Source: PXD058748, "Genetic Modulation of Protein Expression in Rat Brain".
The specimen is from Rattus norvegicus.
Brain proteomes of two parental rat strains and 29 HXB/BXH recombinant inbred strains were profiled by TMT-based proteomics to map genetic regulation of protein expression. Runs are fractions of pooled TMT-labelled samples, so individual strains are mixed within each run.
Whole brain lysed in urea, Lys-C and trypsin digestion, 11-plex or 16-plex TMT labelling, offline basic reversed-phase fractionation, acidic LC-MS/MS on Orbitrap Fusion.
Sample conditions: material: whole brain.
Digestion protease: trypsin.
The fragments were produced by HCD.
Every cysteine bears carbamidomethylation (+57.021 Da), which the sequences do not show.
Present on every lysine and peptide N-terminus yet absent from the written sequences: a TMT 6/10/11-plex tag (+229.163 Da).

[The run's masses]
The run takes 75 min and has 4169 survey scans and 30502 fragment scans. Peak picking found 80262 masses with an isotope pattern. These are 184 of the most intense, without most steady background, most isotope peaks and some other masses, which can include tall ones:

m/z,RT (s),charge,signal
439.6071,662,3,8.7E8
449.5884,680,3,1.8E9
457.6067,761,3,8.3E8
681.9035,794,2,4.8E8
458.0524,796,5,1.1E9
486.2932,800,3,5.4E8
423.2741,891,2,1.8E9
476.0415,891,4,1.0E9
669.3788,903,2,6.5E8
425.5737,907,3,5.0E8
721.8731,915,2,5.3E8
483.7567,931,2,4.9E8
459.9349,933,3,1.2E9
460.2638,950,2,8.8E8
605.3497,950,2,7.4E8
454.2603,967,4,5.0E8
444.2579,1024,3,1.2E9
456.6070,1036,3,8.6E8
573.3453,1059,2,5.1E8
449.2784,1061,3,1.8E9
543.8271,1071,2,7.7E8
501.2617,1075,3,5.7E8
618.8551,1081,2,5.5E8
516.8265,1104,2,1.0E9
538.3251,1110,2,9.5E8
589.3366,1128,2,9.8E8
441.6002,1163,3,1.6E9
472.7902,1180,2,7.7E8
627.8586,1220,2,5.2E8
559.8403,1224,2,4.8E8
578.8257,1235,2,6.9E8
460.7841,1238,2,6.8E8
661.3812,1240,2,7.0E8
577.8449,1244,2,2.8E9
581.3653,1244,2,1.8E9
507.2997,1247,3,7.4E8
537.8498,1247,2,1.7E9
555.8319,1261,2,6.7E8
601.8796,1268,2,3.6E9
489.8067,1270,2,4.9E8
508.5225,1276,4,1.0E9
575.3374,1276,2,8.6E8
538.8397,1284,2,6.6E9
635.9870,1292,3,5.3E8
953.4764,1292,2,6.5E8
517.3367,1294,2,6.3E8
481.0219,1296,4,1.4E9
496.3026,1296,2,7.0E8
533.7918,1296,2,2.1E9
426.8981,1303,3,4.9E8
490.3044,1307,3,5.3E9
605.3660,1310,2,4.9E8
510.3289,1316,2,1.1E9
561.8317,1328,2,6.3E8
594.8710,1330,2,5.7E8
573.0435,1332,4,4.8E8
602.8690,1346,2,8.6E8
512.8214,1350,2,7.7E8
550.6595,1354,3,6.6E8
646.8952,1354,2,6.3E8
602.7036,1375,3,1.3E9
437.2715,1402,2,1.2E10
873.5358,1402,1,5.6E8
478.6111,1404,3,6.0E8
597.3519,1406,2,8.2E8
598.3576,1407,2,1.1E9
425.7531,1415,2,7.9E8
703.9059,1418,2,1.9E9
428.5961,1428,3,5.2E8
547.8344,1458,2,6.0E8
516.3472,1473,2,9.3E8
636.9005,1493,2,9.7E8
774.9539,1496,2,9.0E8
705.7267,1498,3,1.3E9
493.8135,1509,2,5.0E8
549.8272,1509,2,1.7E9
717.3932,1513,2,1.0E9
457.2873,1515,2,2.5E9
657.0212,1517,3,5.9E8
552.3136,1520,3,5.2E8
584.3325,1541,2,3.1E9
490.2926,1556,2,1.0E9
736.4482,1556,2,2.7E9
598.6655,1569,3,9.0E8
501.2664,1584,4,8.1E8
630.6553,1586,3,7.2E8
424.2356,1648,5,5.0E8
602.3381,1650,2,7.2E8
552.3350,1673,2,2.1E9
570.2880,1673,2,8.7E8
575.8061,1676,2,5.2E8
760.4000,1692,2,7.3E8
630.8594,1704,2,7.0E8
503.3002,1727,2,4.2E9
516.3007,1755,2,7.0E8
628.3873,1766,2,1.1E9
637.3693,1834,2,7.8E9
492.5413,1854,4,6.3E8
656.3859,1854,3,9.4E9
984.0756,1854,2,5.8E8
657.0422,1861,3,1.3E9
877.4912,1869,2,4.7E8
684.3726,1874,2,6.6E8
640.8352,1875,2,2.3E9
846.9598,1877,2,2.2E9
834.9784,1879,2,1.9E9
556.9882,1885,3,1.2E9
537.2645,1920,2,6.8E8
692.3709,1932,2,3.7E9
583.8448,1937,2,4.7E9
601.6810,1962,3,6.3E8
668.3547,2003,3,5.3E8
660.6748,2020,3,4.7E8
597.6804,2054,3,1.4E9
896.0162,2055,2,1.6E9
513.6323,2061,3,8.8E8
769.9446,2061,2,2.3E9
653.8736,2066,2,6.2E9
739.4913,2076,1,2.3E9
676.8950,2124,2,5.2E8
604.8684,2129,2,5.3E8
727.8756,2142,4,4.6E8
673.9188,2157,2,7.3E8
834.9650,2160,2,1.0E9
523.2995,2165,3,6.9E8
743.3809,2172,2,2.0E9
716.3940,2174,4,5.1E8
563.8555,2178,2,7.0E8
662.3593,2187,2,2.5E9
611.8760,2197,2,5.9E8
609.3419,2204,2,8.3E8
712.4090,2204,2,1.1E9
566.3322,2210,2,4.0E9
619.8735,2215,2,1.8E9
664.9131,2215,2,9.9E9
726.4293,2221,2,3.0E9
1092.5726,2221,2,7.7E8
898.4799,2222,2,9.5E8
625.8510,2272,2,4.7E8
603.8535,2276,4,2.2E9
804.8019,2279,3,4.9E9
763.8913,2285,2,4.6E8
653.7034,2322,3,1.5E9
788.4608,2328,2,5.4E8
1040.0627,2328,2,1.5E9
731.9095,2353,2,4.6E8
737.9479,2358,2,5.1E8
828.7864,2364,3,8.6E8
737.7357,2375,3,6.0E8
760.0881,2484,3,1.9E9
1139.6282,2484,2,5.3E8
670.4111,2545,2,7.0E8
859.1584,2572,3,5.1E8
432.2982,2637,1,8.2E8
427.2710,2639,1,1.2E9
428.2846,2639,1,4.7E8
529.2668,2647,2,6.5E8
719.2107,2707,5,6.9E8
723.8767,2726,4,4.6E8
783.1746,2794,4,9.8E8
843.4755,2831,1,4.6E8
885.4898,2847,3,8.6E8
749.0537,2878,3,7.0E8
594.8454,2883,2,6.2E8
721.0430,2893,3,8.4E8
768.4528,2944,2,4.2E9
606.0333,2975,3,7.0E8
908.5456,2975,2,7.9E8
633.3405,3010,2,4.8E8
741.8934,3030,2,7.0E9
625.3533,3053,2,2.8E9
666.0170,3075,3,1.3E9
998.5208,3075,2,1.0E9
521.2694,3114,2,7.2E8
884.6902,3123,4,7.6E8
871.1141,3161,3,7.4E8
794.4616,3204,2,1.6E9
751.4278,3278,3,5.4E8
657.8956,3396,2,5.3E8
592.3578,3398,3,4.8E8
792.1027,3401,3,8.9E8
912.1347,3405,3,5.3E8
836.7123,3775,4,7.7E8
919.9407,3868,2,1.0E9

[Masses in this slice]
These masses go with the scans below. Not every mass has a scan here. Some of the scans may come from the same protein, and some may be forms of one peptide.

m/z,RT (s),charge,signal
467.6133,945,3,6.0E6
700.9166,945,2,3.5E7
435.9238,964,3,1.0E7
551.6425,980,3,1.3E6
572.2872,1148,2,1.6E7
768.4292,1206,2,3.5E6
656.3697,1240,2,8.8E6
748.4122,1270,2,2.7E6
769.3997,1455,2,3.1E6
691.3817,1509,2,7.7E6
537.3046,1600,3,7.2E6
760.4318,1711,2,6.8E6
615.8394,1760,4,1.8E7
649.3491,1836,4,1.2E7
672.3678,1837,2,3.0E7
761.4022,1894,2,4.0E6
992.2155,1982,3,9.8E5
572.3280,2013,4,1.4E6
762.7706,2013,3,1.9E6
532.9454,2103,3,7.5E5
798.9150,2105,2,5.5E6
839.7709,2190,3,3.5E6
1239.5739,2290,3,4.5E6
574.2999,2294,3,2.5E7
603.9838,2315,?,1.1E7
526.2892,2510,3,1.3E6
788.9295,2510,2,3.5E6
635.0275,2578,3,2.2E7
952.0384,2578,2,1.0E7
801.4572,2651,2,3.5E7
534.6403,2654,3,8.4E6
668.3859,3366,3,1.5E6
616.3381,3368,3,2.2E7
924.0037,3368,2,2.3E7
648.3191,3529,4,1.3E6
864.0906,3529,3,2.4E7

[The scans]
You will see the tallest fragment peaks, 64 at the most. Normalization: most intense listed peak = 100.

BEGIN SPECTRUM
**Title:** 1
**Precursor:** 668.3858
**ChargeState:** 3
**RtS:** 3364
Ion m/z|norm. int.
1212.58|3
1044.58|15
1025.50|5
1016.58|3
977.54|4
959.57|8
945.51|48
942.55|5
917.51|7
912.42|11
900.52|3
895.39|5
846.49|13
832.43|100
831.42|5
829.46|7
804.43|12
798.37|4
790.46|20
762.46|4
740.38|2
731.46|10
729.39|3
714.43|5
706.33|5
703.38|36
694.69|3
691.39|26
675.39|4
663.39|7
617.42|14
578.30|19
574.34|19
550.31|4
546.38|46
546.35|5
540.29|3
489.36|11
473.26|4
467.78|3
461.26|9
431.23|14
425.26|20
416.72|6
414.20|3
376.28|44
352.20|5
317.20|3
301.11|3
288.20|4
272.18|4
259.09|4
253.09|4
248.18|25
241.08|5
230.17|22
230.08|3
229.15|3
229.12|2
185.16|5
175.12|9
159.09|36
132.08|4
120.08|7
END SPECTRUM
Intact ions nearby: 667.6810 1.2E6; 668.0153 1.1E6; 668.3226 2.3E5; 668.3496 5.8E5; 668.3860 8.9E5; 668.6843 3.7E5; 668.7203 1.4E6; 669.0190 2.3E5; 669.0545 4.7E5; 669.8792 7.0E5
Plausible peptides:
1. SGSLEELVLDNAGLK | near certain, 99%
Source protein: Capping protein, Arp2/3 and myosin-I linker protein 3 (Carmil3, Q5XHY1)
Peak annotations: y1 = 376.28 | y2 = 489.36 | y3 = 546.38 | y4 = 617.42 | y5 = 731.46 | y6 = 846.49 | y7 = 959.57 | b1 = 317.20 | b3 = 461.26 | b4 = 574.34 | b5 = 703.38 | b6 = 832.43 | b7 = 945.51 | b8 = 1044.58 | y5-NH3 = 714.43 | y6-NH3 = 829.46 | y7-NH3 = 942.55 | a4 = 546.35 | a5 = 675.39 | a6 = 804.43 | a7 = 917.51 | a8 = 1016.58 | int(LD) = 229.12 | int(DN) = 230.08 | int(EE-H2O) = 241.08 | int(EE) = 259.09 | int(DNA) = 301.11 | int(LDNA) = 414.20 | cleaved tag = 230.17

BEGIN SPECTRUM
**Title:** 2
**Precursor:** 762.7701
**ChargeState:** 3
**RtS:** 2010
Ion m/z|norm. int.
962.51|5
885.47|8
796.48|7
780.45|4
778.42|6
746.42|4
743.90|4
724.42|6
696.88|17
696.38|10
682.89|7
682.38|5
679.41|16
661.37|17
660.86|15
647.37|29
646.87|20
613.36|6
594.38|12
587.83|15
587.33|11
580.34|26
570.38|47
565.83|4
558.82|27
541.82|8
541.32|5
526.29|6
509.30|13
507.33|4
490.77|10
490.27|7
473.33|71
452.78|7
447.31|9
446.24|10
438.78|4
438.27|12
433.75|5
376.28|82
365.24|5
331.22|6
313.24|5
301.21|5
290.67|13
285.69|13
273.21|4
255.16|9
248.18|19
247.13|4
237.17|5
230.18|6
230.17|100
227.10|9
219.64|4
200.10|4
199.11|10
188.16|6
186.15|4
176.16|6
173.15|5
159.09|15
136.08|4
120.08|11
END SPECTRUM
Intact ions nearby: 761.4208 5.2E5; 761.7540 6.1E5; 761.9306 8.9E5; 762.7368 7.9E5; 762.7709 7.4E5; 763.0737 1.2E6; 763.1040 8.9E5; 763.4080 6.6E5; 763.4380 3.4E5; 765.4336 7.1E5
Plausible peptides:
1. TDKTPDGFAVPEPPK | near certain, 99%
Source protein: ATP-dependent RNA helicase DDX42 (Ddx42, A0A8I5ZLP6)
Peak annotations: y1 = 376.28 | y2 = 473.33 | y2^2+ = 237.17 | y3 = 570.38 | y3^2+ = 285.69 | y5 = 796.48 | b1 = 331.22 | b2 = 446.24 | b4^2+ = 452.78 | b6^2+ = 558.82 | b7^2+ = 587.33 | b8^2+ = 660.86 | b9^2+ = 696.38 | F immonium = 120.08 | cleaved tag = 230.17 | b7^2+ isotope = 587.83 | b8^2+ isotope = 661.37
Likely co-fragmented peptide: AHAAVWNAQEAQADFAK [z=3] - b2 = 438.27 | y2 = 447.31 | b3 = 509.30 | b4 = 580.34 | y3 = 594.38 | b5 = 679.41 | y5 = 780.45

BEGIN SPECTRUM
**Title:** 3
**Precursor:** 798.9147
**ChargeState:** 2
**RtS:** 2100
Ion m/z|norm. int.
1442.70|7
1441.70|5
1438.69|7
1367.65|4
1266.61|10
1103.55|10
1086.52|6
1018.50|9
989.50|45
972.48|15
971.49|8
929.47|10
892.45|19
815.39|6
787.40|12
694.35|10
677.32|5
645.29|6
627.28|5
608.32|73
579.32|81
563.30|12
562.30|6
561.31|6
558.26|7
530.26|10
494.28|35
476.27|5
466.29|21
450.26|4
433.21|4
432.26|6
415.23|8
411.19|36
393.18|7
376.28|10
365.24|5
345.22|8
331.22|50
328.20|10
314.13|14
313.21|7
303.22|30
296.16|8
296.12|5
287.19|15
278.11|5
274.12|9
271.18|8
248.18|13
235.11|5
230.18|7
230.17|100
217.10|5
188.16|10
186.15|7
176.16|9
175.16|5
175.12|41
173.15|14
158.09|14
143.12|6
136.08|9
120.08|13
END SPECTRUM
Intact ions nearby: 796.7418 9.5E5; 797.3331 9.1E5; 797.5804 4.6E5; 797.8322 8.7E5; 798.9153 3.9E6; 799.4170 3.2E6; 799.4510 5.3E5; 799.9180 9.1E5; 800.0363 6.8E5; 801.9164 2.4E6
Plausible peptides:
1. TYNPPTDFSGLR | near certain, 99%
Source protein: Zinc finger FYVE domain-containing protein 1 (Zfyve1, D4A3T4)
Peak annotations: y1 = 175.12 | y3 = 345.22 | y4 = 432.26 | y5 = 579.32 | y6 = 694.35 | y8 = 892.45 | y9 = 989.50 | y10 = 1103.55 | y11 = 1266.61 | b1 = 331.22 | b2 = 494.28 | b3 = 608.32 | b7 = 1018.50 | y1-NH3 = 158.09 | y2-NH3 = 271.18 | y3-NH3 = 328.20 | y4-NH3 = 415.23 | y5-H2O = 561.31 | y5-NH3 = 562.30 | y6-NH3 = 677.32 | y9-H2O = 971.49 | y9-NH3 = 972.48 | y10-NH3 = 1086.52 | b2-H2O = 476.27 | a1 = 303.22 | a2 = 466.29 | int(FS-H2O) = 217.10 | int(FS) = 235.11 | int(YN) = 278.11 | int(PTD-H2O) = 296.12 | int(PPT) = 296.16 | int(PTD) = 314.13 | int(PPTD) = 411.19 | int(PPTDF) = 558.26 | int(PPTDFS) = 645.29 | F immonium = 120.08 | Y immonium = 136.08 | cleaved tag = 230.17

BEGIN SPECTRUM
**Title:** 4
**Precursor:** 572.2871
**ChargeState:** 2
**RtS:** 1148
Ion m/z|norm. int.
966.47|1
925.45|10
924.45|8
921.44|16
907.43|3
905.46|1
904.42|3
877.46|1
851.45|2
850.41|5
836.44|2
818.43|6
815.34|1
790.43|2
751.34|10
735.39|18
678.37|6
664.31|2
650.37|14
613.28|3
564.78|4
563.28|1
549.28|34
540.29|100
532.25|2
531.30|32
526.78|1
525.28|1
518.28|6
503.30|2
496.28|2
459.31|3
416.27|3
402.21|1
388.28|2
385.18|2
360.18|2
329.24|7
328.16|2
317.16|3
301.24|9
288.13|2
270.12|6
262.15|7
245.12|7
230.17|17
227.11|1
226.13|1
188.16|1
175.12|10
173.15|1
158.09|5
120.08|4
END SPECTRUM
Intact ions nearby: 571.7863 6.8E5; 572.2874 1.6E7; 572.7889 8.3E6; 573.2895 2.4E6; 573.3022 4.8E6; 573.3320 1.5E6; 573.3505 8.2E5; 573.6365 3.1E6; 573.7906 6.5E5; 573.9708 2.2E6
Plausible peptides:
1. VSDFGM(ox)SR | near certain, 99%
Source protein: receptor protein-tyrosine kinase (Epha4, D3ZZK3)
Peak annotations: y1 = 175.12 | y2 = 262.15 | y5 = 613.28 | y7 = 815.34 | b1 = 329.24 | b2 = 416.27 | b3 = 531.30 | b4 = 678.37 | b5 = 735.39 | y1-NH3 = 158.09 | y2-NH3 = 245.12 | y4-CH4SO = 402.21 | y5-CH4SO = 549.28 | y6-CH4SO = 664.31 | y7-CH4SO = 751.34 | b6-CH4SO = 818.43 | b7-CH4SO = 905.46 | a1 = 301.24 | a2 = 388.28 | a3 = 503.30 | a4 = 650.37 | precursor-CH4SO^2+ = 540.29 | precursor-H2O^2+ = 563.28 | F immonium = 120.08 | cleaved tag = 230.17

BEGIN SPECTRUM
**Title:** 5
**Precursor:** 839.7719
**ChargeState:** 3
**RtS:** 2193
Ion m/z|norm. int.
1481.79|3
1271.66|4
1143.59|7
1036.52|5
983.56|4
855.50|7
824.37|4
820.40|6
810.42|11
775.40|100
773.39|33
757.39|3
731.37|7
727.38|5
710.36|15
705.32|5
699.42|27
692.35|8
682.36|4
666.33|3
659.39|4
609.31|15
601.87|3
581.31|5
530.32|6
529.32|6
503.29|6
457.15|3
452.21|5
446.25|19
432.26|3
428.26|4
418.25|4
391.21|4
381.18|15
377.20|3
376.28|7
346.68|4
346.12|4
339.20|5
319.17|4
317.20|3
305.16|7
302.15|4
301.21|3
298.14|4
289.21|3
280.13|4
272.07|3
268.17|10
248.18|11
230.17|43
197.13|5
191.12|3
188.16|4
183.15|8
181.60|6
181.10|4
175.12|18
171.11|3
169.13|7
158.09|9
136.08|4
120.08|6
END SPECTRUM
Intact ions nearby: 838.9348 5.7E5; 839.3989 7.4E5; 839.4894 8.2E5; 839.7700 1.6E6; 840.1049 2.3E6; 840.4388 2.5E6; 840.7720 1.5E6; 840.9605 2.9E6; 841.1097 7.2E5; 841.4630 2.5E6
Plausible peptides:
1. SEYTQPTPIQCQGVPVALSGR | near certain, 99%
Source protein: ATP-dependent RNA helicase DDX42 (Ddx42, A0A8I5ZLP6)
Peak annotations: y1 = 175.12 | y3 = 319.17 | y4 = 432.26 | y5 = 503.29 | y7 = 699.42 | y9 = 855.50 | y9^2+ = 428.26 | y10 = 983.56 | y11 = 1143.59 | y12 = 1271.66 | y14 = 1481.79 | b1 = 317.20 | b2 = 446.25 | b3 = 609.31 | b4 = 710.36 | b7 = 1036.52 | y1-NH3 = 158.09 | y3-NH3 = 302.15 | b4-H2O = 692.35 | b5-H2O = 820.40 | a1 = 289.21 | a2 = 418.25 | a3 = 581.31 | a4 = 682.36 | int(PVA) = 268.17 | int(PIQ) = 339.20 | int(CQG) = 346.12 | Y immonium = 136.08 | cleaved tag = 230.17

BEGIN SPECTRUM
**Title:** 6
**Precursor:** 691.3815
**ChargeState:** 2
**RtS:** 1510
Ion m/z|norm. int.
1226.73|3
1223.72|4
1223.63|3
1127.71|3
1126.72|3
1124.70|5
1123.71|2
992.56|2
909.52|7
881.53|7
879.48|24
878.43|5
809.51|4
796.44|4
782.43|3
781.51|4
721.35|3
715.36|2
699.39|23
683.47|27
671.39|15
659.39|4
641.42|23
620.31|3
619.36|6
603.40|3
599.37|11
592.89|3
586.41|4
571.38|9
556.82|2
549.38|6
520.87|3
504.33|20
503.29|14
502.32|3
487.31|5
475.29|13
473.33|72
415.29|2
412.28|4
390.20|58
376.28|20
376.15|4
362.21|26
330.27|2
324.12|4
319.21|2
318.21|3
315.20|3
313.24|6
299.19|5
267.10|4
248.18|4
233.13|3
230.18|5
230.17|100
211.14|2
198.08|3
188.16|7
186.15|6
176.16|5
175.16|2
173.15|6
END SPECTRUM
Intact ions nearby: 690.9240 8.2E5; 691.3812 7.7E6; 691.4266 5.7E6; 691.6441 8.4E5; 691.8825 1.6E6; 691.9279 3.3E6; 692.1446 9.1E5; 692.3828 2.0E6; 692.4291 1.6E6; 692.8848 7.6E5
Plausible peptides:
1. CIPYDQK | toss-up, 50%
2. CLPYDQK | toss-up, 50%
The sequence fits with Ile and with Leu.
Source protein: Nuclear receptor coactivator 7 (Ncoa7, F1LWN1)
Peak annotations (best match): y1 = 376.28 | y2 = 504.33 | y3 = 619.36 | y4 = 782.43 | y5 = 879.48 | y6 = 992.56 | b1 = 390.20 | b2 = 503.29 | b5 = 878.43 | y2-NH3 = 487.31 | a1 = 362.21 | a2 = 475.29 | int(PYD) = 376.15 | cleaved tag = 230.17

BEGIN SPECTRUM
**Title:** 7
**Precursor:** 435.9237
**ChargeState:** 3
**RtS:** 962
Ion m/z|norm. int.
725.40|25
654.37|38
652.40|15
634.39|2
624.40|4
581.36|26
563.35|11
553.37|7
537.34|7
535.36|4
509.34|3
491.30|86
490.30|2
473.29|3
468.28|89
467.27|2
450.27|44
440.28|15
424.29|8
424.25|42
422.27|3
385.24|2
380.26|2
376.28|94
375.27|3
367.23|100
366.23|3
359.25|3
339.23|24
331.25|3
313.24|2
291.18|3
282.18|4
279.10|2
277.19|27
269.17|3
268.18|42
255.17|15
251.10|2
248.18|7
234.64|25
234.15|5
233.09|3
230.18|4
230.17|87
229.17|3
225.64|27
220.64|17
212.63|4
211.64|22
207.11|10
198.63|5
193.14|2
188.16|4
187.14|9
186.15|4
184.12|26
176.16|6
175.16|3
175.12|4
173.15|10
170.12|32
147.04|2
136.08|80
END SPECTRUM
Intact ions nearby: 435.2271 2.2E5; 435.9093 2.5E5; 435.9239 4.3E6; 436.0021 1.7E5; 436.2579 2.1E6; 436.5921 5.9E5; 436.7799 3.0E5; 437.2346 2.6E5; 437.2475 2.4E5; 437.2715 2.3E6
Plausible peptides:
1. HTLAYDK | near certain, 99%
Source protein: Pre-mRNA-processing-splicing factor 8 (Prpf8, G3V6H2)
Peak annotations: y1 = 376.28 | y2 = 491.30 | y3 = 654.37 | y4 = 725.40 | b1 = 367.23 | b1^2+ = 184.12 | b2 = 468.28 | b2^2+ = 234.64 | b3 = 581.36 | b3^2+ = 291.18 | b4 = 652.40 | y1-NH3 = 359.25 | y2-H2O = 473.29 | b2-H2O = 450.27 | b2-H2O^2+ = 225.64 | b3-H2O = 563.35 | b3-H2O^2+ = 282.18 | b4-H2O = 634.39 | a1 = 339.23 | a2 = 440.28 | a3 = 553.37 | a4 = 624.40 | int(YD-CO) = 251.10 | int(YD) = 279.10 | Y immonium = 136.08 | cleaved tag = 230.17

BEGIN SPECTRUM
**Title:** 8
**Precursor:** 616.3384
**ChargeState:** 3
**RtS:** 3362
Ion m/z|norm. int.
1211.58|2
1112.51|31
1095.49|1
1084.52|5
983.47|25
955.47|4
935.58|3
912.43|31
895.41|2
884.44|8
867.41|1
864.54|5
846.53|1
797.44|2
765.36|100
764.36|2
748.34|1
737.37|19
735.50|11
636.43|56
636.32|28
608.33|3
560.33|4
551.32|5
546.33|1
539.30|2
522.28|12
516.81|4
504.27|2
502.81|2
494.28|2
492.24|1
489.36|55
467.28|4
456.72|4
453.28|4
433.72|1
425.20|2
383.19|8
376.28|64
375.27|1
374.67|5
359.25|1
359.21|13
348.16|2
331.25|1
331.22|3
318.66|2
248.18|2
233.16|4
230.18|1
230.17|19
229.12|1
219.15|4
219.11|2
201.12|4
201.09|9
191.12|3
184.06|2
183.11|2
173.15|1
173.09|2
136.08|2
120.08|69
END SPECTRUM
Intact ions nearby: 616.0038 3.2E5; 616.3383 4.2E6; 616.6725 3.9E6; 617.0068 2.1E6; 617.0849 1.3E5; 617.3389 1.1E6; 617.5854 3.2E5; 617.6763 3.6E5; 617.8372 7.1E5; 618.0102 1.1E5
Plausible peptides:
1. EYNEFAEVFLK | near certain, 99%
Source protein: Importin 7 (Predicted), isoform CRA_c (Ipo7, A6I801)
Peak annotations: y1 = 376.28 | y2 = 489.36 | y3 = 636.43 | y4 = 735.50 | y5 = 864.54 | y6 = 935.58 | b1 = 359.21 | b2 = 522.28 | b3 = 636.32 | b4 = 765.36 | b5 = 912.43 | b6 = 983.47 | b7 = 1112.51 | b8 = 1211.58 | y1-NH3 = 359.25 | y5-H2O = 846.53 | b2-H2O = 504.27 | b4-NH3 = 748.34 | b5-NH3 = 895.41 | b7-NH3 = 1095.49 | a1 = 331.22 | a2 = 494.28 | a3 = 608.33 | a4 = 737.37 | a5 = 884.44 | a6 = 955.47 | a7 = 1084.52 | int(AE-CO) = 173.09 | int(FA-CO) = 191.12 | int(AE) = 201.09 | int(EV-CO) = 201.12 | int(FA) = 219.11 | int(EV) = 229.12 | int(EFA) = 348.16 | F immonium = 120.08 | Y immonium = 136.08 | cleaved tag = 230.17

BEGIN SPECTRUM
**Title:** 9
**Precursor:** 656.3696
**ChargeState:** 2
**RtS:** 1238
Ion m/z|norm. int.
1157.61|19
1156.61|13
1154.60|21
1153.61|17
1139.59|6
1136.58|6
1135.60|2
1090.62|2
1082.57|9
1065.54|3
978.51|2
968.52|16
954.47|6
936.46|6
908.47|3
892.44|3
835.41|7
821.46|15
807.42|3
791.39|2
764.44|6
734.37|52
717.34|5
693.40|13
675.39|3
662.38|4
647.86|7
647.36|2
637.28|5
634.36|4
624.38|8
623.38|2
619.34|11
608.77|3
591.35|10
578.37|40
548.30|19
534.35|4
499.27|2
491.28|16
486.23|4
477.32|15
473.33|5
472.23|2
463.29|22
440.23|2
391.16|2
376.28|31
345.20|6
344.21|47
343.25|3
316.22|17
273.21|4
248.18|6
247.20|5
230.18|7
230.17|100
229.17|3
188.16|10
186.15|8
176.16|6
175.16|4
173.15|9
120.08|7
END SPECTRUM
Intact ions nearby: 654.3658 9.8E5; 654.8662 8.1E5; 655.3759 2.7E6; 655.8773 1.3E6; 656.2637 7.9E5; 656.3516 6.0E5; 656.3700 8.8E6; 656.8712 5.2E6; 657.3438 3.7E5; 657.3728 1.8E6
Plausible peptides:
1. NFGADTTK | near certain, 99%
Source protein: PITH domain-containing protein 1 (Pithd1, A0A8I6AJ04)
Peak annotations: y1 = 376.28 | y2 = 477.32 | y3 = 578.37 | y4 = 693.40 | y5 = 764.44 | y6 = 821.46 | y7 = 968.52 | b1 = 344.21 | b2 = 491.28 | b3 = 548.30 | b4 = 619.34 | b5 = 734.37 | b6 = 835.41 | b7 = 936.46 | y4-H2O = 675.39 | b5-NH3 = 717.34 | a1 = 316.22 | a2 = 463.29 | a4 = 591.35 | a6 = 807.42 | a7 = 908.47 | precursor-H2O^2+ = 647.36 | precursor-NH3^2+ = 647.86 | int(FGAD) = 391.16 | F immonium = 120.08 | cleaved tag = 230.17

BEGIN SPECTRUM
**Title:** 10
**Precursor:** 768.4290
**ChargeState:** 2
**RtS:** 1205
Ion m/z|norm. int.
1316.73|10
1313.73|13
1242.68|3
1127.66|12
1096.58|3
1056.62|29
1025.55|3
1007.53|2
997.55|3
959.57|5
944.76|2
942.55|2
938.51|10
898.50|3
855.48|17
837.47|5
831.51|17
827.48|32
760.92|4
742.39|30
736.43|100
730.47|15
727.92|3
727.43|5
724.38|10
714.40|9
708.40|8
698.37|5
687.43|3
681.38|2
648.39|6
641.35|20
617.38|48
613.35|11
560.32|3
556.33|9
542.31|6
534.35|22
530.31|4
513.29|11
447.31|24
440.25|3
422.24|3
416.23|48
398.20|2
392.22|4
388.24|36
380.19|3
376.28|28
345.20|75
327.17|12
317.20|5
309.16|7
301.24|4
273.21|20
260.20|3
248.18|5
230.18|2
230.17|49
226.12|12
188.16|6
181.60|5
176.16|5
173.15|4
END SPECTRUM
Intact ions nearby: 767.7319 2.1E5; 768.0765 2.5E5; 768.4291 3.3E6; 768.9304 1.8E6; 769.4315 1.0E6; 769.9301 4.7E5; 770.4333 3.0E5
Plausible peptides:
1. DAPQTIM(ox)SAK | near certain, 99%
Source protein: Nuclear receptor coactivator 7 (Ncoa7, F1LWN1)
Peak annotations: y1 = 376.28 | y2 = 447.31 | y3 = 534.35 | y4 = 681.38 | b1 = 345.20 | b2 = 416.23 | b3 = 513.29 | b4 = 641.35 | b5 = 742.39 | b6 = 855.48 | y4-CH4SO = 617.38 | y5-CH4SO = 730.47 | y6-CH4SO = 831.51 | y7-CH4SO = 959.57 | y8-CH4SO = 1056.62 | y9-CH4SO = 1127.66 | b5-H2O = 724.38 | b6-H2O = 837.47 | b7-CH4SO = 938.51 | b8-CH4SO = 1025.55 | b9-CH4SO = 1096.58 | a1 = 317.20 | a2 = 388.24 | a4 = 613.35 | a6 = 827.48 | precursor-CH4SO^2+ = 736.43 | int(PQT-H2O) = 309.16 | int(PQT) = 327.17 | int(APQT) = 398.20 | int(PQTI) = 440.25 | cleaved tag = 230.17

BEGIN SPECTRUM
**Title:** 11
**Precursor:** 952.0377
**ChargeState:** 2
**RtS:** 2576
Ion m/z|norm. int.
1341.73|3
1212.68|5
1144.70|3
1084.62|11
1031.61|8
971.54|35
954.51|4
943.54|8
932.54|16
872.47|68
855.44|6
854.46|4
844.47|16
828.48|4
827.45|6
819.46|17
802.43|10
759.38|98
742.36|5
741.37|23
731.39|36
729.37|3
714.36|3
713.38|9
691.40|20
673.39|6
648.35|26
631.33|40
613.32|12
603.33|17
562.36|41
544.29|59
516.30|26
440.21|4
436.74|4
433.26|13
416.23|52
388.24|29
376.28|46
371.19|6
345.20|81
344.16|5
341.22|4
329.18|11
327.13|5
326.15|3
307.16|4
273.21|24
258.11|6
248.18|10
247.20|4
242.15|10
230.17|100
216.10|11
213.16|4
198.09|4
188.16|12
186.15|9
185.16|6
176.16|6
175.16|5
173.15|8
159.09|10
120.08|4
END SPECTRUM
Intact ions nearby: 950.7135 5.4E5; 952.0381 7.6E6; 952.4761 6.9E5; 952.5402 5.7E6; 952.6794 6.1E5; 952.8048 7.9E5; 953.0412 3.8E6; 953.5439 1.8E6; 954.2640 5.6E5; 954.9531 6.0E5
Plausible peptides:
1. DAQSQLVLQEWK | near certain, 99%
Source protein: 5'-nucleotidase domain containing 3 (Nt5dc3, D3ZAI6)
Peak annotations: y1 = 376.28 | y2 = 562.36 | y3 = 691.40 | y4 = 819.46 | y5 = 932.54 | y6 = 1031.61 | y7 = 1144.70 | b1 = 345.20 | b2 = 416.23 | b3 = 544.29 | b4 = 631.33 | b5 = 759.38 | b6 = 872.47 | b7 = 971.54 | b8 = 1084.62 | b9 = 1212.68 | b10 = 1341.73 | y3-H2O = 673.39 | y4-NH3 = 802.43 | b4-H2O = 613.32 | b5-H2O = 741.37 | b5-NH3 = 742.36 | b6-H2O = 854.46 | b6-NH3 = 855.44 | b7-NH3 = 954.51 | a2 = 388.24 | a4 = 603.33 | a5 = 731.39 | a6 = 844.47 | a7 = 943.54 | int(LV-CO) = 185.16 | int(QS-H2O) = 198.09 | int(LV) = 213.16 | int(QS) = 216.10 | int(QL) = 242.15 | int(QE) = 258.11 | int(QSQ-H2O) = 326.15 | int(SQL) = 329.18 | int(QLV) = 341.22 | int(QSQ) = 344.16 | int(LQE) = 371.19 | W immonium = 159.09 | cleaved tag = 230.17

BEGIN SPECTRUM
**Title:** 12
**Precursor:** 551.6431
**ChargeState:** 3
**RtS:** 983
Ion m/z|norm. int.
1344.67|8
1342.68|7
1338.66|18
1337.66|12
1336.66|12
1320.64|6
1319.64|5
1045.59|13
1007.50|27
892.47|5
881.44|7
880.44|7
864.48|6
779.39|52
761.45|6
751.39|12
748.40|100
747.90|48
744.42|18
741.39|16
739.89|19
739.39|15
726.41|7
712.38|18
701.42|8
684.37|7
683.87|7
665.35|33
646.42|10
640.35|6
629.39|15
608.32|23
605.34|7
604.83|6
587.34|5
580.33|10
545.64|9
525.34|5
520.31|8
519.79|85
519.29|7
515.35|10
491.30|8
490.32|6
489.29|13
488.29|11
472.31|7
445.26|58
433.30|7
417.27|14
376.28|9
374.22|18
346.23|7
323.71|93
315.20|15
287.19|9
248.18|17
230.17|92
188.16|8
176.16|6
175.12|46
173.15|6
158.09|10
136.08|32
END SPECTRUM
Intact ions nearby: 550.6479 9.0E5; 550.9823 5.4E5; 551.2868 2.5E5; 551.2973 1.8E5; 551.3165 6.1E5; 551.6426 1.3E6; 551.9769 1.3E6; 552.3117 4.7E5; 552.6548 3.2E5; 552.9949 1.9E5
Plausible peptides:
1. GSAYGNIDNKR | near certain, 99%
Source protein: 1-acyl-sn-glycerol-3-phosphate acyltransferase delta (Agpat4, Q924S1)
Peak annotations: y1 = 175.12 | y3 = 646.42 | y3^2+ = 323.71 | y4 = 761.45 | y7 = 1045.59 | y8^2+ = 604.83 | y9^2+ = 640.35 | y10^2+ = 683.87 | b1 = 287.19 | b2 = 374.22 | b3 = 445.26 | b4 = 608.32 | b5 = 665.35 | b6 = 779.39 | b7 = 892.47 | b8 = 1007.50 | y1-NH3 = 158.09 | y2-NH3 = 515.35 | y3-NH3 = 629.39 | y3-NH3^2+ = 315.20 | y4-NH3 = 744.42 | a2 = 346.23 | a3 = 417.27 | a4 = 580.33 | a6 = 751.39 | a7 = 864.48 | precursor-H2O^3+ = 545.64 | int(NK) = 472.31 | int(DNK) = 587.34 | Y immonium = 136.08 | cleaved tag = 230.17 | y8^2+ isotope = 605.34 | y10^2+ isotope = 684.37

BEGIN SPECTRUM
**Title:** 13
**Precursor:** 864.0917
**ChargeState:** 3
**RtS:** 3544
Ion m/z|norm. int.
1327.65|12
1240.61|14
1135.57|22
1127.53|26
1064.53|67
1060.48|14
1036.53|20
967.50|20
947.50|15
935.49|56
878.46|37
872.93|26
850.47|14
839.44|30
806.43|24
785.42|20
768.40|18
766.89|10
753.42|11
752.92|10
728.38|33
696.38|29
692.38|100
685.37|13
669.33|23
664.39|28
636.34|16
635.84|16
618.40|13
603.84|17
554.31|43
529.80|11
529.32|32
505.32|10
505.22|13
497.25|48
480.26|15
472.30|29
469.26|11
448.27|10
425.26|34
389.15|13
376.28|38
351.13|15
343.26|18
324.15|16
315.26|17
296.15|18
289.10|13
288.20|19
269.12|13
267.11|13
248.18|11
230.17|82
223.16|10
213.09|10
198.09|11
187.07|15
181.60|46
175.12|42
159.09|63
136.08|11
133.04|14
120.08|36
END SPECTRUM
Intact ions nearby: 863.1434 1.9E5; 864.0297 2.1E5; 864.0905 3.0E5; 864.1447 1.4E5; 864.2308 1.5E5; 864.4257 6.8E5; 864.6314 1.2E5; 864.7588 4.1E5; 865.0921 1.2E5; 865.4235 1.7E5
Plausible peptides:
1. LEGYWGEAQSLCQAVDEHLR | near certain, 99%
Source protein: Neurabin-2 (Ppp1r9b, O35274)
Peak annotations: y1 = 175.12 | y2 = 288.20 | y3 = 425.26 | y4 = 554.31 | y5 = 669.33 | y6 = 768.40 | y7 = 839.44 | y8 = 967.50 | y9 = 1127.53 | y10 = 1240.61 | y11 = 1327.65 | b1 = 343.26 | b2 = 472.30 | b3 = 529.32 | b4 = 692.38 | b5 = 878.46 | b6 = 935.49 | b7 = 1064.53 | b8 = 1135.57 | a1 = 315.26 | a4 = 664.39 | a5 = 850.47 | a7 = 1036.53 | int(EG) = 187.07 | int(EH) = 267.11 | int(CQ) = 289.10 | C(cam) immonium = 133.04 | Y immonium = 136.08 | W immonium = 159.09 | cleaved tag = 230.17

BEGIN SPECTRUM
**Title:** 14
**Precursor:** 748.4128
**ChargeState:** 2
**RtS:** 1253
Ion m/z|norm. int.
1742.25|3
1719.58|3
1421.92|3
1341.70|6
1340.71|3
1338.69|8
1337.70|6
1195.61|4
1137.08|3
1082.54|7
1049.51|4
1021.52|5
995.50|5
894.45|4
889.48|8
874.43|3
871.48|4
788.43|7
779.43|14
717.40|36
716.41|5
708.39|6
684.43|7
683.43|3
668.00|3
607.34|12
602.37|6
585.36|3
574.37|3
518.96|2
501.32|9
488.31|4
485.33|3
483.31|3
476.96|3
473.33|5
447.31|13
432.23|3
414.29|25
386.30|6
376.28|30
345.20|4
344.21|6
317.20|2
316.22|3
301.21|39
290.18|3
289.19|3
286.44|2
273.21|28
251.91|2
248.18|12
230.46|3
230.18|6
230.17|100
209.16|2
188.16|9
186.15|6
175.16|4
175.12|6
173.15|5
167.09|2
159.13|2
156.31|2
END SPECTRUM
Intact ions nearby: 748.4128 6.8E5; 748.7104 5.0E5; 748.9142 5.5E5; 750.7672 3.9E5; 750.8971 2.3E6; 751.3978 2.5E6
Plausible peptides:
1. ALSTDATCAK | near certain, 99%
Source protein: receptor protein-tyrosine kinase (Epha4, D3ZZK3)
Peak annotations: y1 = 376.28 | y2 = 447.31 | y3 = 607.34 | y4 = 708.39 | y5 = 779.43 | y6 = 894.45 | y7 = 995.50 | y8 = 1082.54 | y9 = 1195.61 | b1 = 301.21 | b2 = 414.29 | b3 = 501.32 | b4 = 602.37 | b5 = 717.40 | b6 = 788.43 | b7 = 889.48 | b8 = 1049.51 | b3-H2O = 483.31 | b7-H2O = 871.48 | a1 = 273.21 | a2 = 386.30 | a3 = 473.33 | a4 = 574.37 | a8 = 1021.52 | cleaved tag = 230.17

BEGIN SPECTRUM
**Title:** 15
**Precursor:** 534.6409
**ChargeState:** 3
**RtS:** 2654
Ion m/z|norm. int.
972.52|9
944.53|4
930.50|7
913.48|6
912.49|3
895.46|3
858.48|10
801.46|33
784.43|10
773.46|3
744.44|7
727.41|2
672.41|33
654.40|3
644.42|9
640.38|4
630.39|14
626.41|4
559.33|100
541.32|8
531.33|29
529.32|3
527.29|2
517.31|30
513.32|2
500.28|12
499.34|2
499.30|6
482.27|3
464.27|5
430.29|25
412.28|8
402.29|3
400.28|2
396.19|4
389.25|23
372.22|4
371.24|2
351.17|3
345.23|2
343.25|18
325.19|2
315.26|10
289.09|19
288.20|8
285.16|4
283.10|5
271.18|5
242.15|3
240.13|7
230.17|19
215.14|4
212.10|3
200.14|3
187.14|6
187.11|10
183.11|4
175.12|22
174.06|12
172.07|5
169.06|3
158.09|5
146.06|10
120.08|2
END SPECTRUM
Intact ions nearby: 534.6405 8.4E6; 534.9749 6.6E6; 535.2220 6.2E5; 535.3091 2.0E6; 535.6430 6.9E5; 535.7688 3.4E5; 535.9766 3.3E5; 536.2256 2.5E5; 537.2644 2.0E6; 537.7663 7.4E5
Plausible peptides:
1. ISELEGNLQTLR | near certain, 99%
Source protein: Neurabin-2 (Ppp1r9b, O35274)
Peak annotations: y1 = 175.12 | y2 = 288.20 | y3 = 389.25 | y4 = 517.31 | y5 = 630.39 | y6 = 744.44 | y8 = 930.50 | b1 = 343.25 | b2 = 430.29 | b3 = 559.33 | b4 = 672.41 | b5 = 801.46 | b6 = 858.48 | b7 = 972.52 | y1-NH3 = 158.09 | y2-NH3 = 271.18 | y3-H2O = 371.24 | y3-NH3 = 372.22 | y4-H2O = 499.30 | y4-NH3 = 500.28 | y6-NH3 = 727.41 | y7-NH3 = 784.43 | y8-H2O = 912.49 | y8-NH3 = 913.48 | b2-H2O = 412.28 | b3-H2O = 541.32 | b4-H2O = 654.40 | a1 = 315.26 | a2 = 402.29 | a3 = 531.33 | a4 = 644.42 | a5 = 773.46 | a7 = 944.53 | int(GN) = 172.07 | int(TL-CO) = 187.14 | int(TL) = 215.14 | int(LQ) = 242.15 | int(GNL) = 285.16 | cleaved tag = 230.17

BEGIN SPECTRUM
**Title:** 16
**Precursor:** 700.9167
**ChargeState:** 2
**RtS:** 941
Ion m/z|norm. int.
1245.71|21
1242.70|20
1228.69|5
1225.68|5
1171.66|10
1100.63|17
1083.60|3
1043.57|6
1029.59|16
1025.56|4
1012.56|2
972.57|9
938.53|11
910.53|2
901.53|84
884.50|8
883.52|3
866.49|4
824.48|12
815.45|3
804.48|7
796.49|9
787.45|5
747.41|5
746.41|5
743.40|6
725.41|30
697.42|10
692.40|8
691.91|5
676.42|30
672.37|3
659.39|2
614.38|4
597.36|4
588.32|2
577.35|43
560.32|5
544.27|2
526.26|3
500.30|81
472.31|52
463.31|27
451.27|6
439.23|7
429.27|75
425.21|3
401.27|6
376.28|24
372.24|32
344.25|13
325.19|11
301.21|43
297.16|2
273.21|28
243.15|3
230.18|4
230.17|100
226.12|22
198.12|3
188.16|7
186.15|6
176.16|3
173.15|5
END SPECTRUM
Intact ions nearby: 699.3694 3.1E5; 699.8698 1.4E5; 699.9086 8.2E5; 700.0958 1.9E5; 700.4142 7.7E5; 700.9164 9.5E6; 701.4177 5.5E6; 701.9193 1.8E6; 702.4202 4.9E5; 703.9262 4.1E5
Plausible peptides:
1. AAGAPQVNSK | near certain, 99%
Source protein: Neurabin-2 (Ppp1r9b, O35274)
Peak annotations: y1 = 376.28 | y2 = 463.31 | y3 = 577.35 | y4 = 676.42 | y5 = 804.48 | y6 = 901.53 | y6^2+ = 451.27 | y7 = 972.57 | y8 = 1029.59 | y9 = 1100.63 | b1 = 301.21 | b2 = 372.24 | b3 = 429.27 | b4 = 500.30 | b5 = 597.36 | b6 = 725.41 | b7 = 824.48 | b8 = 938.53 | b9 = 1025.56 | y3-NH3 = 560.32 | y4-NH3 = 659.39 | y5-NH3 = 787.45 | y6-H2O = 883.52 | y6-NH3 = 884.50 | y8-NH3 = 1012.56 | y9-NH3 = 1083.60 | a1 = 273.21 | a2 = 344.25 | a3 = 401.27 | a4 = 472.31 | a6 = 697.42 | a7 = 796.49 | a8 = 910.53 | precursor-H2O^2+ = 691.91 | precursor-NH3^2+ = 692.40 | int(PQ-CO) = 198.12 | int(PQ) = 226.12 | int(APQ) = 297.16 | int(PQV) = 325.19 | int(PQVN) = 439.23 | int(PQVNS) = 526.26 | cleaved tag = 230.17

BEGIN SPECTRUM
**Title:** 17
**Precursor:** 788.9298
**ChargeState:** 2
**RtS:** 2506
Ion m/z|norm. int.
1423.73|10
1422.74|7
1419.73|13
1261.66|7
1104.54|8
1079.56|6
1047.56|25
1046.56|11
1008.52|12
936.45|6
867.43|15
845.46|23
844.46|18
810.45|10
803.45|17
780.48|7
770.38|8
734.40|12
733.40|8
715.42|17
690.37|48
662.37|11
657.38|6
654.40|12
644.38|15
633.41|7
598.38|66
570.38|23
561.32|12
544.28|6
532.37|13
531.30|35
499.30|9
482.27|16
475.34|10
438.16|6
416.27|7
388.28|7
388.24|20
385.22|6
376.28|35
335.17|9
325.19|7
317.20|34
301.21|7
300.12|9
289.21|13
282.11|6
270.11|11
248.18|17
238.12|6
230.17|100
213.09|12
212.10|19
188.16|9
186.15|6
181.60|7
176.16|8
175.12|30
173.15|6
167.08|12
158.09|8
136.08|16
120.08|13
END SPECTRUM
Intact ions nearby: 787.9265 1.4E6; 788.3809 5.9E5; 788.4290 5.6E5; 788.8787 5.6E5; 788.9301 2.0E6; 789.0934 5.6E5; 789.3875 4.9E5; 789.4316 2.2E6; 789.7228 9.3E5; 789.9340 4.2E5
Plausible peptides:
1. SVDLAEYAPNLR | near certain, 99%
Source protein: PPFIA binding protein 1 (Ppfibp1, A0A8I6ATF2)
Peak annotations: y1 = 175.12 | y4 = 499.30 | y6 = 733.40 | y9 = 1046.56 | b1 = 317.20 | b2 = 416.27 | b3 = 531.30 | b4 = 644.38 | b5 = 715.42 | b6 = 844.46 | y1-NH3 = 158.09 | y3-NH3 = 385.22 | y4-NH3 = 482.27 | a1 = 289.21 | a2 = 388.28 | int(PNL) = 325.19 | Y immonium = 136.08 | cleaved tag = 230.17

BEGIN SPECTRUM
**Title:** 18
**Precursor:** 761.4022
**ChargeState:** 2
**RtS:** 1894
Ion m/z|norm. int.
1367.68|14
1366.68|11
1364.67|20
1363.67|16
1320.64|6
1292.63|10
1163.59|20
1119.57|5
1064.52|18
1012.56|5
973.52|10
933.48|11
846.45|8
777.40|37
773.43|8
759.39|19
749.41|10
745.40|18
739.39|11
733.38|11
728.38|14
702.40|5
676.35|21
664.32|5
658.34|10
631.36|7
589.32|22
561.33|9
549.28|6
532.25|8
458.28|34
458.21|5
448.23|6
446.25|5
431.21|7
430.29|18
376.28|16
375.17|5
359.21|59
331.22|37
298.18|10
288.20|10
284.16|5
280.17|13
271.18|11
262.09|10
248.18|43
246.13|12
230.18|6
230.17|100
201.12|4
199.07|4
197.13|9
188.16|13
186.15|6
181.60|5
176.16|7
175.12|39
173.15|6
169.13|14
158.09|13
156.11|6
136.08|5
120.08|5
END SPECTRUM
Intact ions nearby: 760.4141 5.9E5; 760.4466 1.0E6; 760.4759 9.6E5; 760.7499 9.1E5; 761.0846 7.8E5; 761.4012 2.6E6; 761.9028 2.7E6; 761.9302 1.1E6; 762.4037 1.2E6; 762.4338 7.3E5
Plausible peptides:
1. EVMSTPVTCLR | near certain, 99%
Source protein: H(+)/Cl(-) exchange transporter 7 (Clcn7, P51799)
Peak annotations: y1 = 175.12 | y2 = 288.20 | y3 = 448.23 | y4 = 549.28 | y6 = 745.40 | y7 = 846.45 | y8 = 933.48 | y9 = 1064.52 | y10 = 1163.59 | b1 = 359.21 | b2 = 458.28 | b3 = 589.32 | b4 = 676.35 | b5 = 777.40 | b7 = 973.52 | y1-NH3 = 158.09 | y2-NH3 = 271.18 | y3-NH3 = 431.21 | y4-NH3 = 532.25 | y6-NH3 = 728.38 | b4-H2O = 658.34 | b5-H2O = 759.39 | a1 = 331.22 | a2 = 430.29 | a3 = 561.33 | a5 = 749.41 | int(PV-CO) = 169.13 | int(PV) = 197.13 | int(VT) = 201.12 | int(TC) = 262.09 | int(TPV-H2O) = 280.17 | int(TPV) = 298.18 | int(TCL) = 375.17 | int(PVTC) = 458.21 | cleaved tag = 230.17

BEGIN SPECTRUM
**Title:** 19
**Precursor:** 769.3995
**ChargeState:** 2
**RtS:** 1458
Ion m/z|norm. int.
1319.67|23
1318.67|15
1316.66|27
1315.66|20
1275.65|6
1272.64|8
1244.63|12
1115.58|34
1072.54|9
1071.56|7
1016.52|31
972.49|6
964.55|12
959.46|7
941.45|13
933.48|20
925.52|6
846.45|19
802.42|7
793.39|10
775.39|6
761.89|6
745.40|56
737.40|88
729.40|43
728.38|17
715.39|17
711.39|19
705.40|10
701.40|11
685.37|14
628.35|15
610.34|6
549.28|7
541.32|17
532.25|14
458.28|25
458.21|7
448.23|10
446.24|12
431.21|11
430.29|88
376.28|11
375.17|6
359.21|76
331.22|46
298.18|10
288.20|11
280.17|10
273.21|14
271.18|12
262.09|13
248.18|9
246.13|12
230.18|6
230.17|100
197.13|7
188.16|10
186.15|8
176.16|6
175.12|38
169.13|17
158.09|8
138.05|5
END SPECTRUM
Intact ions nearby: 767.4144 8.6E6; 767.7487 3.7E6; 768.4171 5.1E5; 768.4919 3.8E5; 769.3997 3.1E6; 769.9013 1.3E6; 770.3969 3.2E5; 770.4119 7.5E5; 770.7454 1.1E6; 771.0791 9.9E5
Compared with scan 18, this peptide measures about 15.99 Da heavier. Recurring here: that scan's b2, y1, y2, y3, y4, y6, y7 and y8. Shifted by that mass: scan 18's b5 to 793.39.
Plausible peptides:
1. EVM(ox)STPVTCLR | near certain, 99%
Source protein: H(+)/Cl(-) exchange transporter 7 (Clcn7, P51799)
Peak annotations: y1 = 175.12 | y2 = 288.20 | y3 = 448.23 | y4 = 549.28 | y6 = 745.40 | y7 = 846.45 | y8 = 933.48 | b1 = 359.21 | b2 = 458.28 | b5 = 793.39 | y1-NH3 = 158.09 | y2-NH3 = 271.18 | y3-NH3 = 431.21 | y4-NH3 = 532.25 | y6-NH3 = 728.38 | y9-CH4SO = 1016.52 | y10-CH4SO = 1115.58 | b3-CH4SO = 541.32 | b4-CH4SO = 628.35 | b5-CH4SO = 729.40 | b5-H2O = 775.39 | b7-CH4SO = 925.52 | b8-H2O = 1072.54 | a1 = 331.22 | a2 = 430.29 | precursor-CH4SO^2+ = 737.40 | int(TPV-H2O) = 280.17 | int(TPV) = 298.18 | int(TCL) = 375.17 | int(PVTC) = 458.21 | cleaved tag = 230.17

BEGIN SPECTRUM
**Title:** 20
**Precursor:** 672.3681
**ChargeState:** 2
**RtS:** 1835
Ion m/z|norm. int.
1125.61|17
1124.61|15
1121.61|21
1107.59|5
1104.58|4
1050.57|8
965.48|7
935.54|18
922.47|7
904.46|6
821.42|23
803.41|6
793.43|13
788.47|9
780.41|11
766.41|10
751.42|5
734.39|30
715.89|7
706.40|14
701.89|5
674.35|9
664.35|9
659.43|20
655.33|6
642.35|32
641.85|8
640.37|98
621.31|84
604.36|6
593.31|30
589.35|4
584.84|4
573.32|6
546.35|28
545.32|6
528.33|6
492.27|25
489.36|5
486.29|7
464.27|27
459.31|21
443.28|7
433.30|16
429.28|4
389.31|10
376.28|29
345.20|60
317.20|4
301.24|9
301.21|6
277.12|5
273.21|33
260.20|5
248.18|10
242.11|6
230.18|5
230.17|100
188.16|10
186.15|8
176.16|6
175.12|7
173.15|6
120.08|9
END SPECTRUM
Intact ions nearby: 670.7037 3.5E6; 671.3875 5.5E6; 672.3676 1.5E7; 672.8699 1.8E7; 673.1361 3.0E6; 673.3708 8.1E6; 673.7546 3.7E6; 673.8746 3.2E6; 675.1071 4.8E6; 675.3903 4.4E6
Plausible peptides:
1. DFELSM(ox)K | near certain, 98%
Source protein: Inactive phospholipase C-like protein 1 (Plcl1, Q62688)
Peak annotations: y1 = 376.28 | b1 = 345.20 | b2 = 492.27 | b3 = 621.31 | b4 = 734.39 | b5 = 821.42 | y2-CH4SO = 459.31 | y3-CH4SO = 546.35 | y4-CH4SO = 659.43 | y4-NH3 = 706.40 | y5-CH4SO = 788.47 | y6-CH4SO = 935.54 | b5-H2O = 803.41 | b6-CH4SO = 904.46 | a1 = 317.20 | a2 = 464.27 | a3 = 593.31 | a5 = 793.43 | precursor-CH4SO^2+ = 640.37 | F immonium = 120.08 | cleaved tag = 230.17

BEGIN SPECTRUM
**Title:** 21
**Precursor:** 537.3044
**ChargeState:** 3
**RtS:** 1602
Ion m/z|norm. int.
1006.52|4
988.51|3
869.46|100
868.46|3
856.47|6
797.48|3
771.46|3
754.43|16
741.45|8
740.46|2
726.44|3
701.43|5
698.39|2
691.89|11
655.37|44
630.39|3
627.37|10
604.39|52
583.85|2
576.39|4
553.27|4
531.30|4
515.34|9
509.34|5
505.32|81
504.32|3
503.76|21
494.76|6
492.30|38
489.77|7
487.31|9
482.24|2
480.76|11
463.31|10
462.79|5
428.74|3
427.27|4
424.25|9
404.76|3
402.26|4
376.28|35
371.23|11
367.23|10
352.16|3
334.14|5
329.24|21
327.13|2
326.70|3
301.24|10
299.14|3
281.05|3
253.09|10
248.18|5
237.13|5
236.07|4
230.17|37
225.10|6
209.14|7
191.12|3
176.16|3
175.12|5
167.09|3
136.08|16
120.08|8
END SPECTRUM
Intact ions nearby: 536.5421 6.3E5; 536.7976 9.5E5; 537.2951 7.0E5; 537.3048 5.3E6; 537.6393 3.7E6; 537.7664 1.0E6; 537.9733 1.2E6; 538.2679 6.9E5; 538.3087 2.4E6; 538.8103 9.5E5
Plausible peptides:
1. VYYVDHVEK | near certain, 99%
Source protein: E3 ubiquitin-protein ligase (Itch, A0A0G2K9T1)
Peak annotations: y1 = 376.28 | y2 = 505.32 | y3 = 604.39 | y4 = 741.45 | y4^2+ = 371.23 | y5 = 856.47 | y5^2+ = 428.74 | b1 = 329.24 | b2 = 492.30 | b3 = 655.37 | b4 = 754.43 | b5 = 869.46 | b6 = 1006.52 | b6^2+ = 503.76 | y2-H2O = 487.31 | b6-H2O = 988.51 | b6-H2O^2+ = 494.76 | a1 = 301.24 | a3 = 627.37 | a4 = 726.44 | precursor-H2O^3+ = 531.30 | int(HV-CO) = 209.14 | int(DH-CO) = 225.10 | int(HV) = 237.13 | int(DH) = 253.09 | int(YY-CO) = 299.14 | int(YY) = 327.13 | int(VDH) = 352.16 | Y immonium = 136.08 | cleaved tag = 230.17

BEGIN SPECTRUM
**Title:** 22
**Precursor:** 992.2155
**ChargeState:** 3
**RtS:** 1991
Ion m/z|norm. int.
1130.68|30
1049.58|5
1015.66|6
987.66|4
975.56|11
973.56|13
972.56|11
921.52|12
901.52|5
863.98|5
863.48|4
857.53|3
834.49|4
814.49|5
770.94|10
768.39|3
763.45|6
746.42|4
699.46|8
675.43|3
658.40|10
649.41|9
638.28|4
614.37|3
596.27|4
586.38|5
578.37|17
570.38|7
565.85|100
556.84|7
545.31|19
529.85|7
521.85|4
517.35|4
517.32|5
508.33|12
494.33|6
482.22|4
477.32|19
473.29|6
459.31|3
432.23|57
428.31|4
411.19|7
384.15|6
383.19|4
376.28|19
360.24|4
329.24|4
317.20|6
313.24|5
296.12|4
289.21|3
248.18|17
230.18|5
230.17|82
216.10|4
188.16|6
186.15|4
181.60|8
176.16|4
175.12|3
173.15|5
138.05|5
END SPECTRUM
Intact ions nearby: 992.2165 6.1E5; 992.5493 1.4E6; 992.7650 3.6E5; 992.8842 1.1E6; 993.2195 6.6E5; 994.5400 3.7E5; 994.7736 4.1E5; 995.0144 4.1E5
Plausible peptides:
1. SDILKDPPSEANSIQSANATTK | near certain, 99%
Source protein: RING1 and YY1 binding protein (LOC120102351, A0ABK0M3Z6)
Peak annotations: y1 = 376.28 | y2 = 477.32 | y3 = 578.37 | y4 = 649.41 | y5 = 763.45 | y6 = 834.49 | y7 = 921.52 | y8 = 1049.58 | b1 = 317.20 | b2 = 432.23 | b3 = 545.31 | b4 = 658.40 | b5 = 1015.66 | b5^2+ = 508.33 | b6 = 1130.68 | b6^2+ = 565.85 | b7^2+ = 614.37 | b10^2+ = 770.94 | b12^2+ = 863.48 | y2-H2O = 459.31 | y5-NH3 = 746.42 | b6-H2O^2+ = 556.84 | a1 = 289.21 | a3 = 517.32 | a5 = 987.66 | int(QS) = 216.10 | int(PPSE) = 411.19 | int(KD) = 473.29 | int(PPSEA) = 482.22 | int(LKD) = 586.38 | int(PPSEAN) = 596.27 | int(DILK) = 699.46 | cleaved tag = 230.17 | b12^2+ isotope = 863.98

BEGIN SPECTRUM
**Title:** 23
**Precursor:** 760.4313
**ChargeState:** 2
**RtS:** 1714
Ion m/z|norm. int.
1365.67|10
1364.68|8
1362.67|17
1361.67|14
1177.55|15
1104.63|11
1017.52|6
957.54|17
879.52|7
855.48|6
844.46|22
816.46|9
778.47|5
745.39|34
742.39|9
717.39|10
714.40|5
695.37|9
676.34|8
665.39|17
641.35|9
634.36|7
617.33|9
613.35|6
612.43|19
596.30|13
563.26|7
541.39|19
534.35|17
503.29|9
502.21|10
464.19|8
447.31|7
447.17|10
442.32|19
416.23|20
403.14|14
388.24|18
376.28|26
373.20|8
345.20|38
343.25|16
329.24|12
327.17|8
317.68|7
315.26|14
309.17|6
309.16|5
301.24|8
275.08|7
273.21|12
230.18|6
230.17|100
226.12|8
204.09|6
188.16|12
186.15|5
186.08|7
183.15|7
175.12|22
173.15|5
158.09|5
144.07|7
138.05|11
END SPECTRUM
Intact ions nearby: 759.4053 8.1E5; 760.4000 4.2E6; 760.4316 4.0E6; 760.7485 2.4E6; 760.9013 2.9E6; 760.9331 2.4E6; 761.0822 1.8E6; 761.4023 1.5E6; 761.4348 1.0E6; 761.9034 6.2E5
Relative to scan 10, the neutral mass is about 16.00 Da lighter. Recurring here: scan 10's b1, b2, b4, b5, b6, y1, y2 and y3. Shifted by that mass: scan 10's y4 to 665.39.
Plausible peptides:
1. DAPQTIMSAK | near certain, 99%
Source protein: Nuclear receptor coactivator 7 (Ncoa7, F1LWN1)
Peak annotations: y1 = 376.28 | y2 = 447.31 | y3 = 534.35 | y4 = 665.39 | y5 = 778.47 | y6 = 879.52 | y8 = 1104.63 | b1 = 345.20 | b2 = 416.23 | b4 = 641.35 | b5 = 742.39 | b6 = 855.48 | a2 = 388.24 | a4 = 613.35 | a5 = 714.40 | int(PQT-H2O) = 309.16 | int(PQT) = 327.17 | cleaved tag = 230.17
Likely co-fragmented peptide: ICNQVLVCER [z=2] - y1 = 175.12 | y3 = 464.19 | b2 = 503.29 | y4 = 563.26 | b3 = 617.33 | y5 = 676.34 | b4 = 745.39 | b5 = 844.46 | b6 = 957.54 | y8 = 1017.52 | y9 = 1177.55

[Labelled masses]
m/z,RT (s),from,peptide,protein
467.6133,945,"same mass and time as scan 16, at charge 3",AAGAPQVNSK,Ppp1r9b
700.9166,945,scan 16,AAGAPQVNSK,Ppp1r9b
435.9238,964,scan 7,HTLAYDK,Prpf8
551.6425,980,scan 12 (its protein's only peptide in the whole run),GSAYGNIDNKR,Agpat4 (rests on one peptide)
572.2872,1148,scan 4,VSDFGM(ox)SR,Epha4
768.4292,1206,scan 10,DAPQTIM(ox)SAK,Ncoa7
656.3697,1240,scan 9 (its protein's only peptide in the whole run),NFGADTTK,Pithd1 (rests on one peptide)
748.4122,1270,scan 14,ALSTDATCAK,Epha4
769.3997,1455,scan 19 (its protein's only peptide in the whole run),EVM(ox)STPVTCLR,Clcn7 (rests on one peptide)
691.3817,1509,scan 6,CIPYDQK (I or L uncertain),Ncoa7
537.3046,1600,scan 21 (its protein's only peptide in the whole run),VYYVDHVEK,Itch (rests on one peptide)
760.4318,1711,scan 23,DAPQTIMSAK,Ncoa7
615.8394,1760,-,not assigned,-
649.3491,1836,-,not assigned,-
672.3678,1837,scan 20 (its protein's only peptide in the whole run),DFELSM(ox)K,Plcl1 (rests on one peptide)
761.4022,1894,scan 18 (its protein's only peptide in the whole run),EVMSTPVTCLR,Clcn7 (rests on one peptide)
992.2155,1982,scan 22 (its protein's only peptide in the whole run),SDILKDPPSEANSIQSANATTK,RING1 and YY1 binding protein (A0ABK0M3Z6) (rests on one peptide)
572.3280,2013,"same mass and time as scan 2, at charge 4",TDKTPDGFAVPEPPK,Ddx42
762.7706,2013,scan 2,TDKTPDGFAVPEPPK,Ddx42
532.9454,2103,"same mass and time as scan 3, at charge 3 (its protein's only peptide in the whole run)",TYNPPTDFSGLR,Zfyve1 (rests on one peptide)
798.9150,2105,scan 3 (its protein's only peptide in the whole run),TYNPPTDFSGLR,Zfyve1 (rests on one peptide)
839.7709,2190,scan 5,SEYTQPTPIQCQGVPVALSGR,Ddx42
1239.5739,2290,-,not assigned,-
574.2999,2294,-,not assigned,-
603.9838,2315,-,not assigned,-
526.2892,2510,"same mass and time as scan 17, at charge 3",SVDLAEYAPNLR,Ppfibp1
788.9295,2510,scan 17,SVDLAEYAPNLR,Ppfibp1
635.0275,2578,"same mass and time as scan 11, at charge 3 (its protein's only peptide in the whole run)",DAQSQLVLQEWK,Nt5dc3 (rests on one peptide)
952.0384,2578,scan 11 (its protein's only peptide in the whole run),DAQSQLVLQEWK,Nt5dc3 (rests on one peptide)
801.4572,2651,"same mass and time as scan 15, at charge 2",ISELEGNLQTLR,Ppp1r9b
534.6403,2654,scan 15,ISELEGNLQTLR,Ppp1r9b
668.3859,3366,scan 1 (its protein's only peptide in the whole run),SGSLEELVLDNAGLK,Carmil3 (rests on one peptide)
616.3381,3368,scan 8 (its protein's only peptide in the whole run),EYNEFAEVFLK,Ipo7 (rests on one peptide)
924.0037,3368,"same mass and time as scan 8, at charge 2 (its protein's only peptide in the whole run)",EYNEFAEVFLK,Ipo7 (rests on one peptide)
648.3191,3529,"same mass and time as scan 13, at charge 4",LEGYWGEAQSLCQAVDEHLR,Ppp1r9b
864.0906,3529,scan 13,LEGYWGEAQSLCQAVDEHLR,Ppp1r9b

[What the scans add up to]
- Scans 2 and 5: 2 peptides of ATP-dependent RNA helicase DDX42 (Ddx42, A0A8I5ZLP6). These scans cover residues 325-345 and 961-975 of its 983 residues.
- Scans 4 and 14: 2 peptides of receptor protein-tyrosine kinase (Epha4, D3ZZK3). These scans cover residues 283-292 and 762-769 of its 986 residues.
- Scans 6, 10 and 23: 2 peptides of Nuclear receptor coactivator 7 (Ncoa7, F1LWN1). These scans cover residues 442-448 and 450-459 of its 968 residues.
- Scans 13, 15 and 16: 3 peptides of Neurabin-2 (Ppp1r9b, O35274). These scans cover residues 233-242, 723-742 and 801-812 of its 817 residues.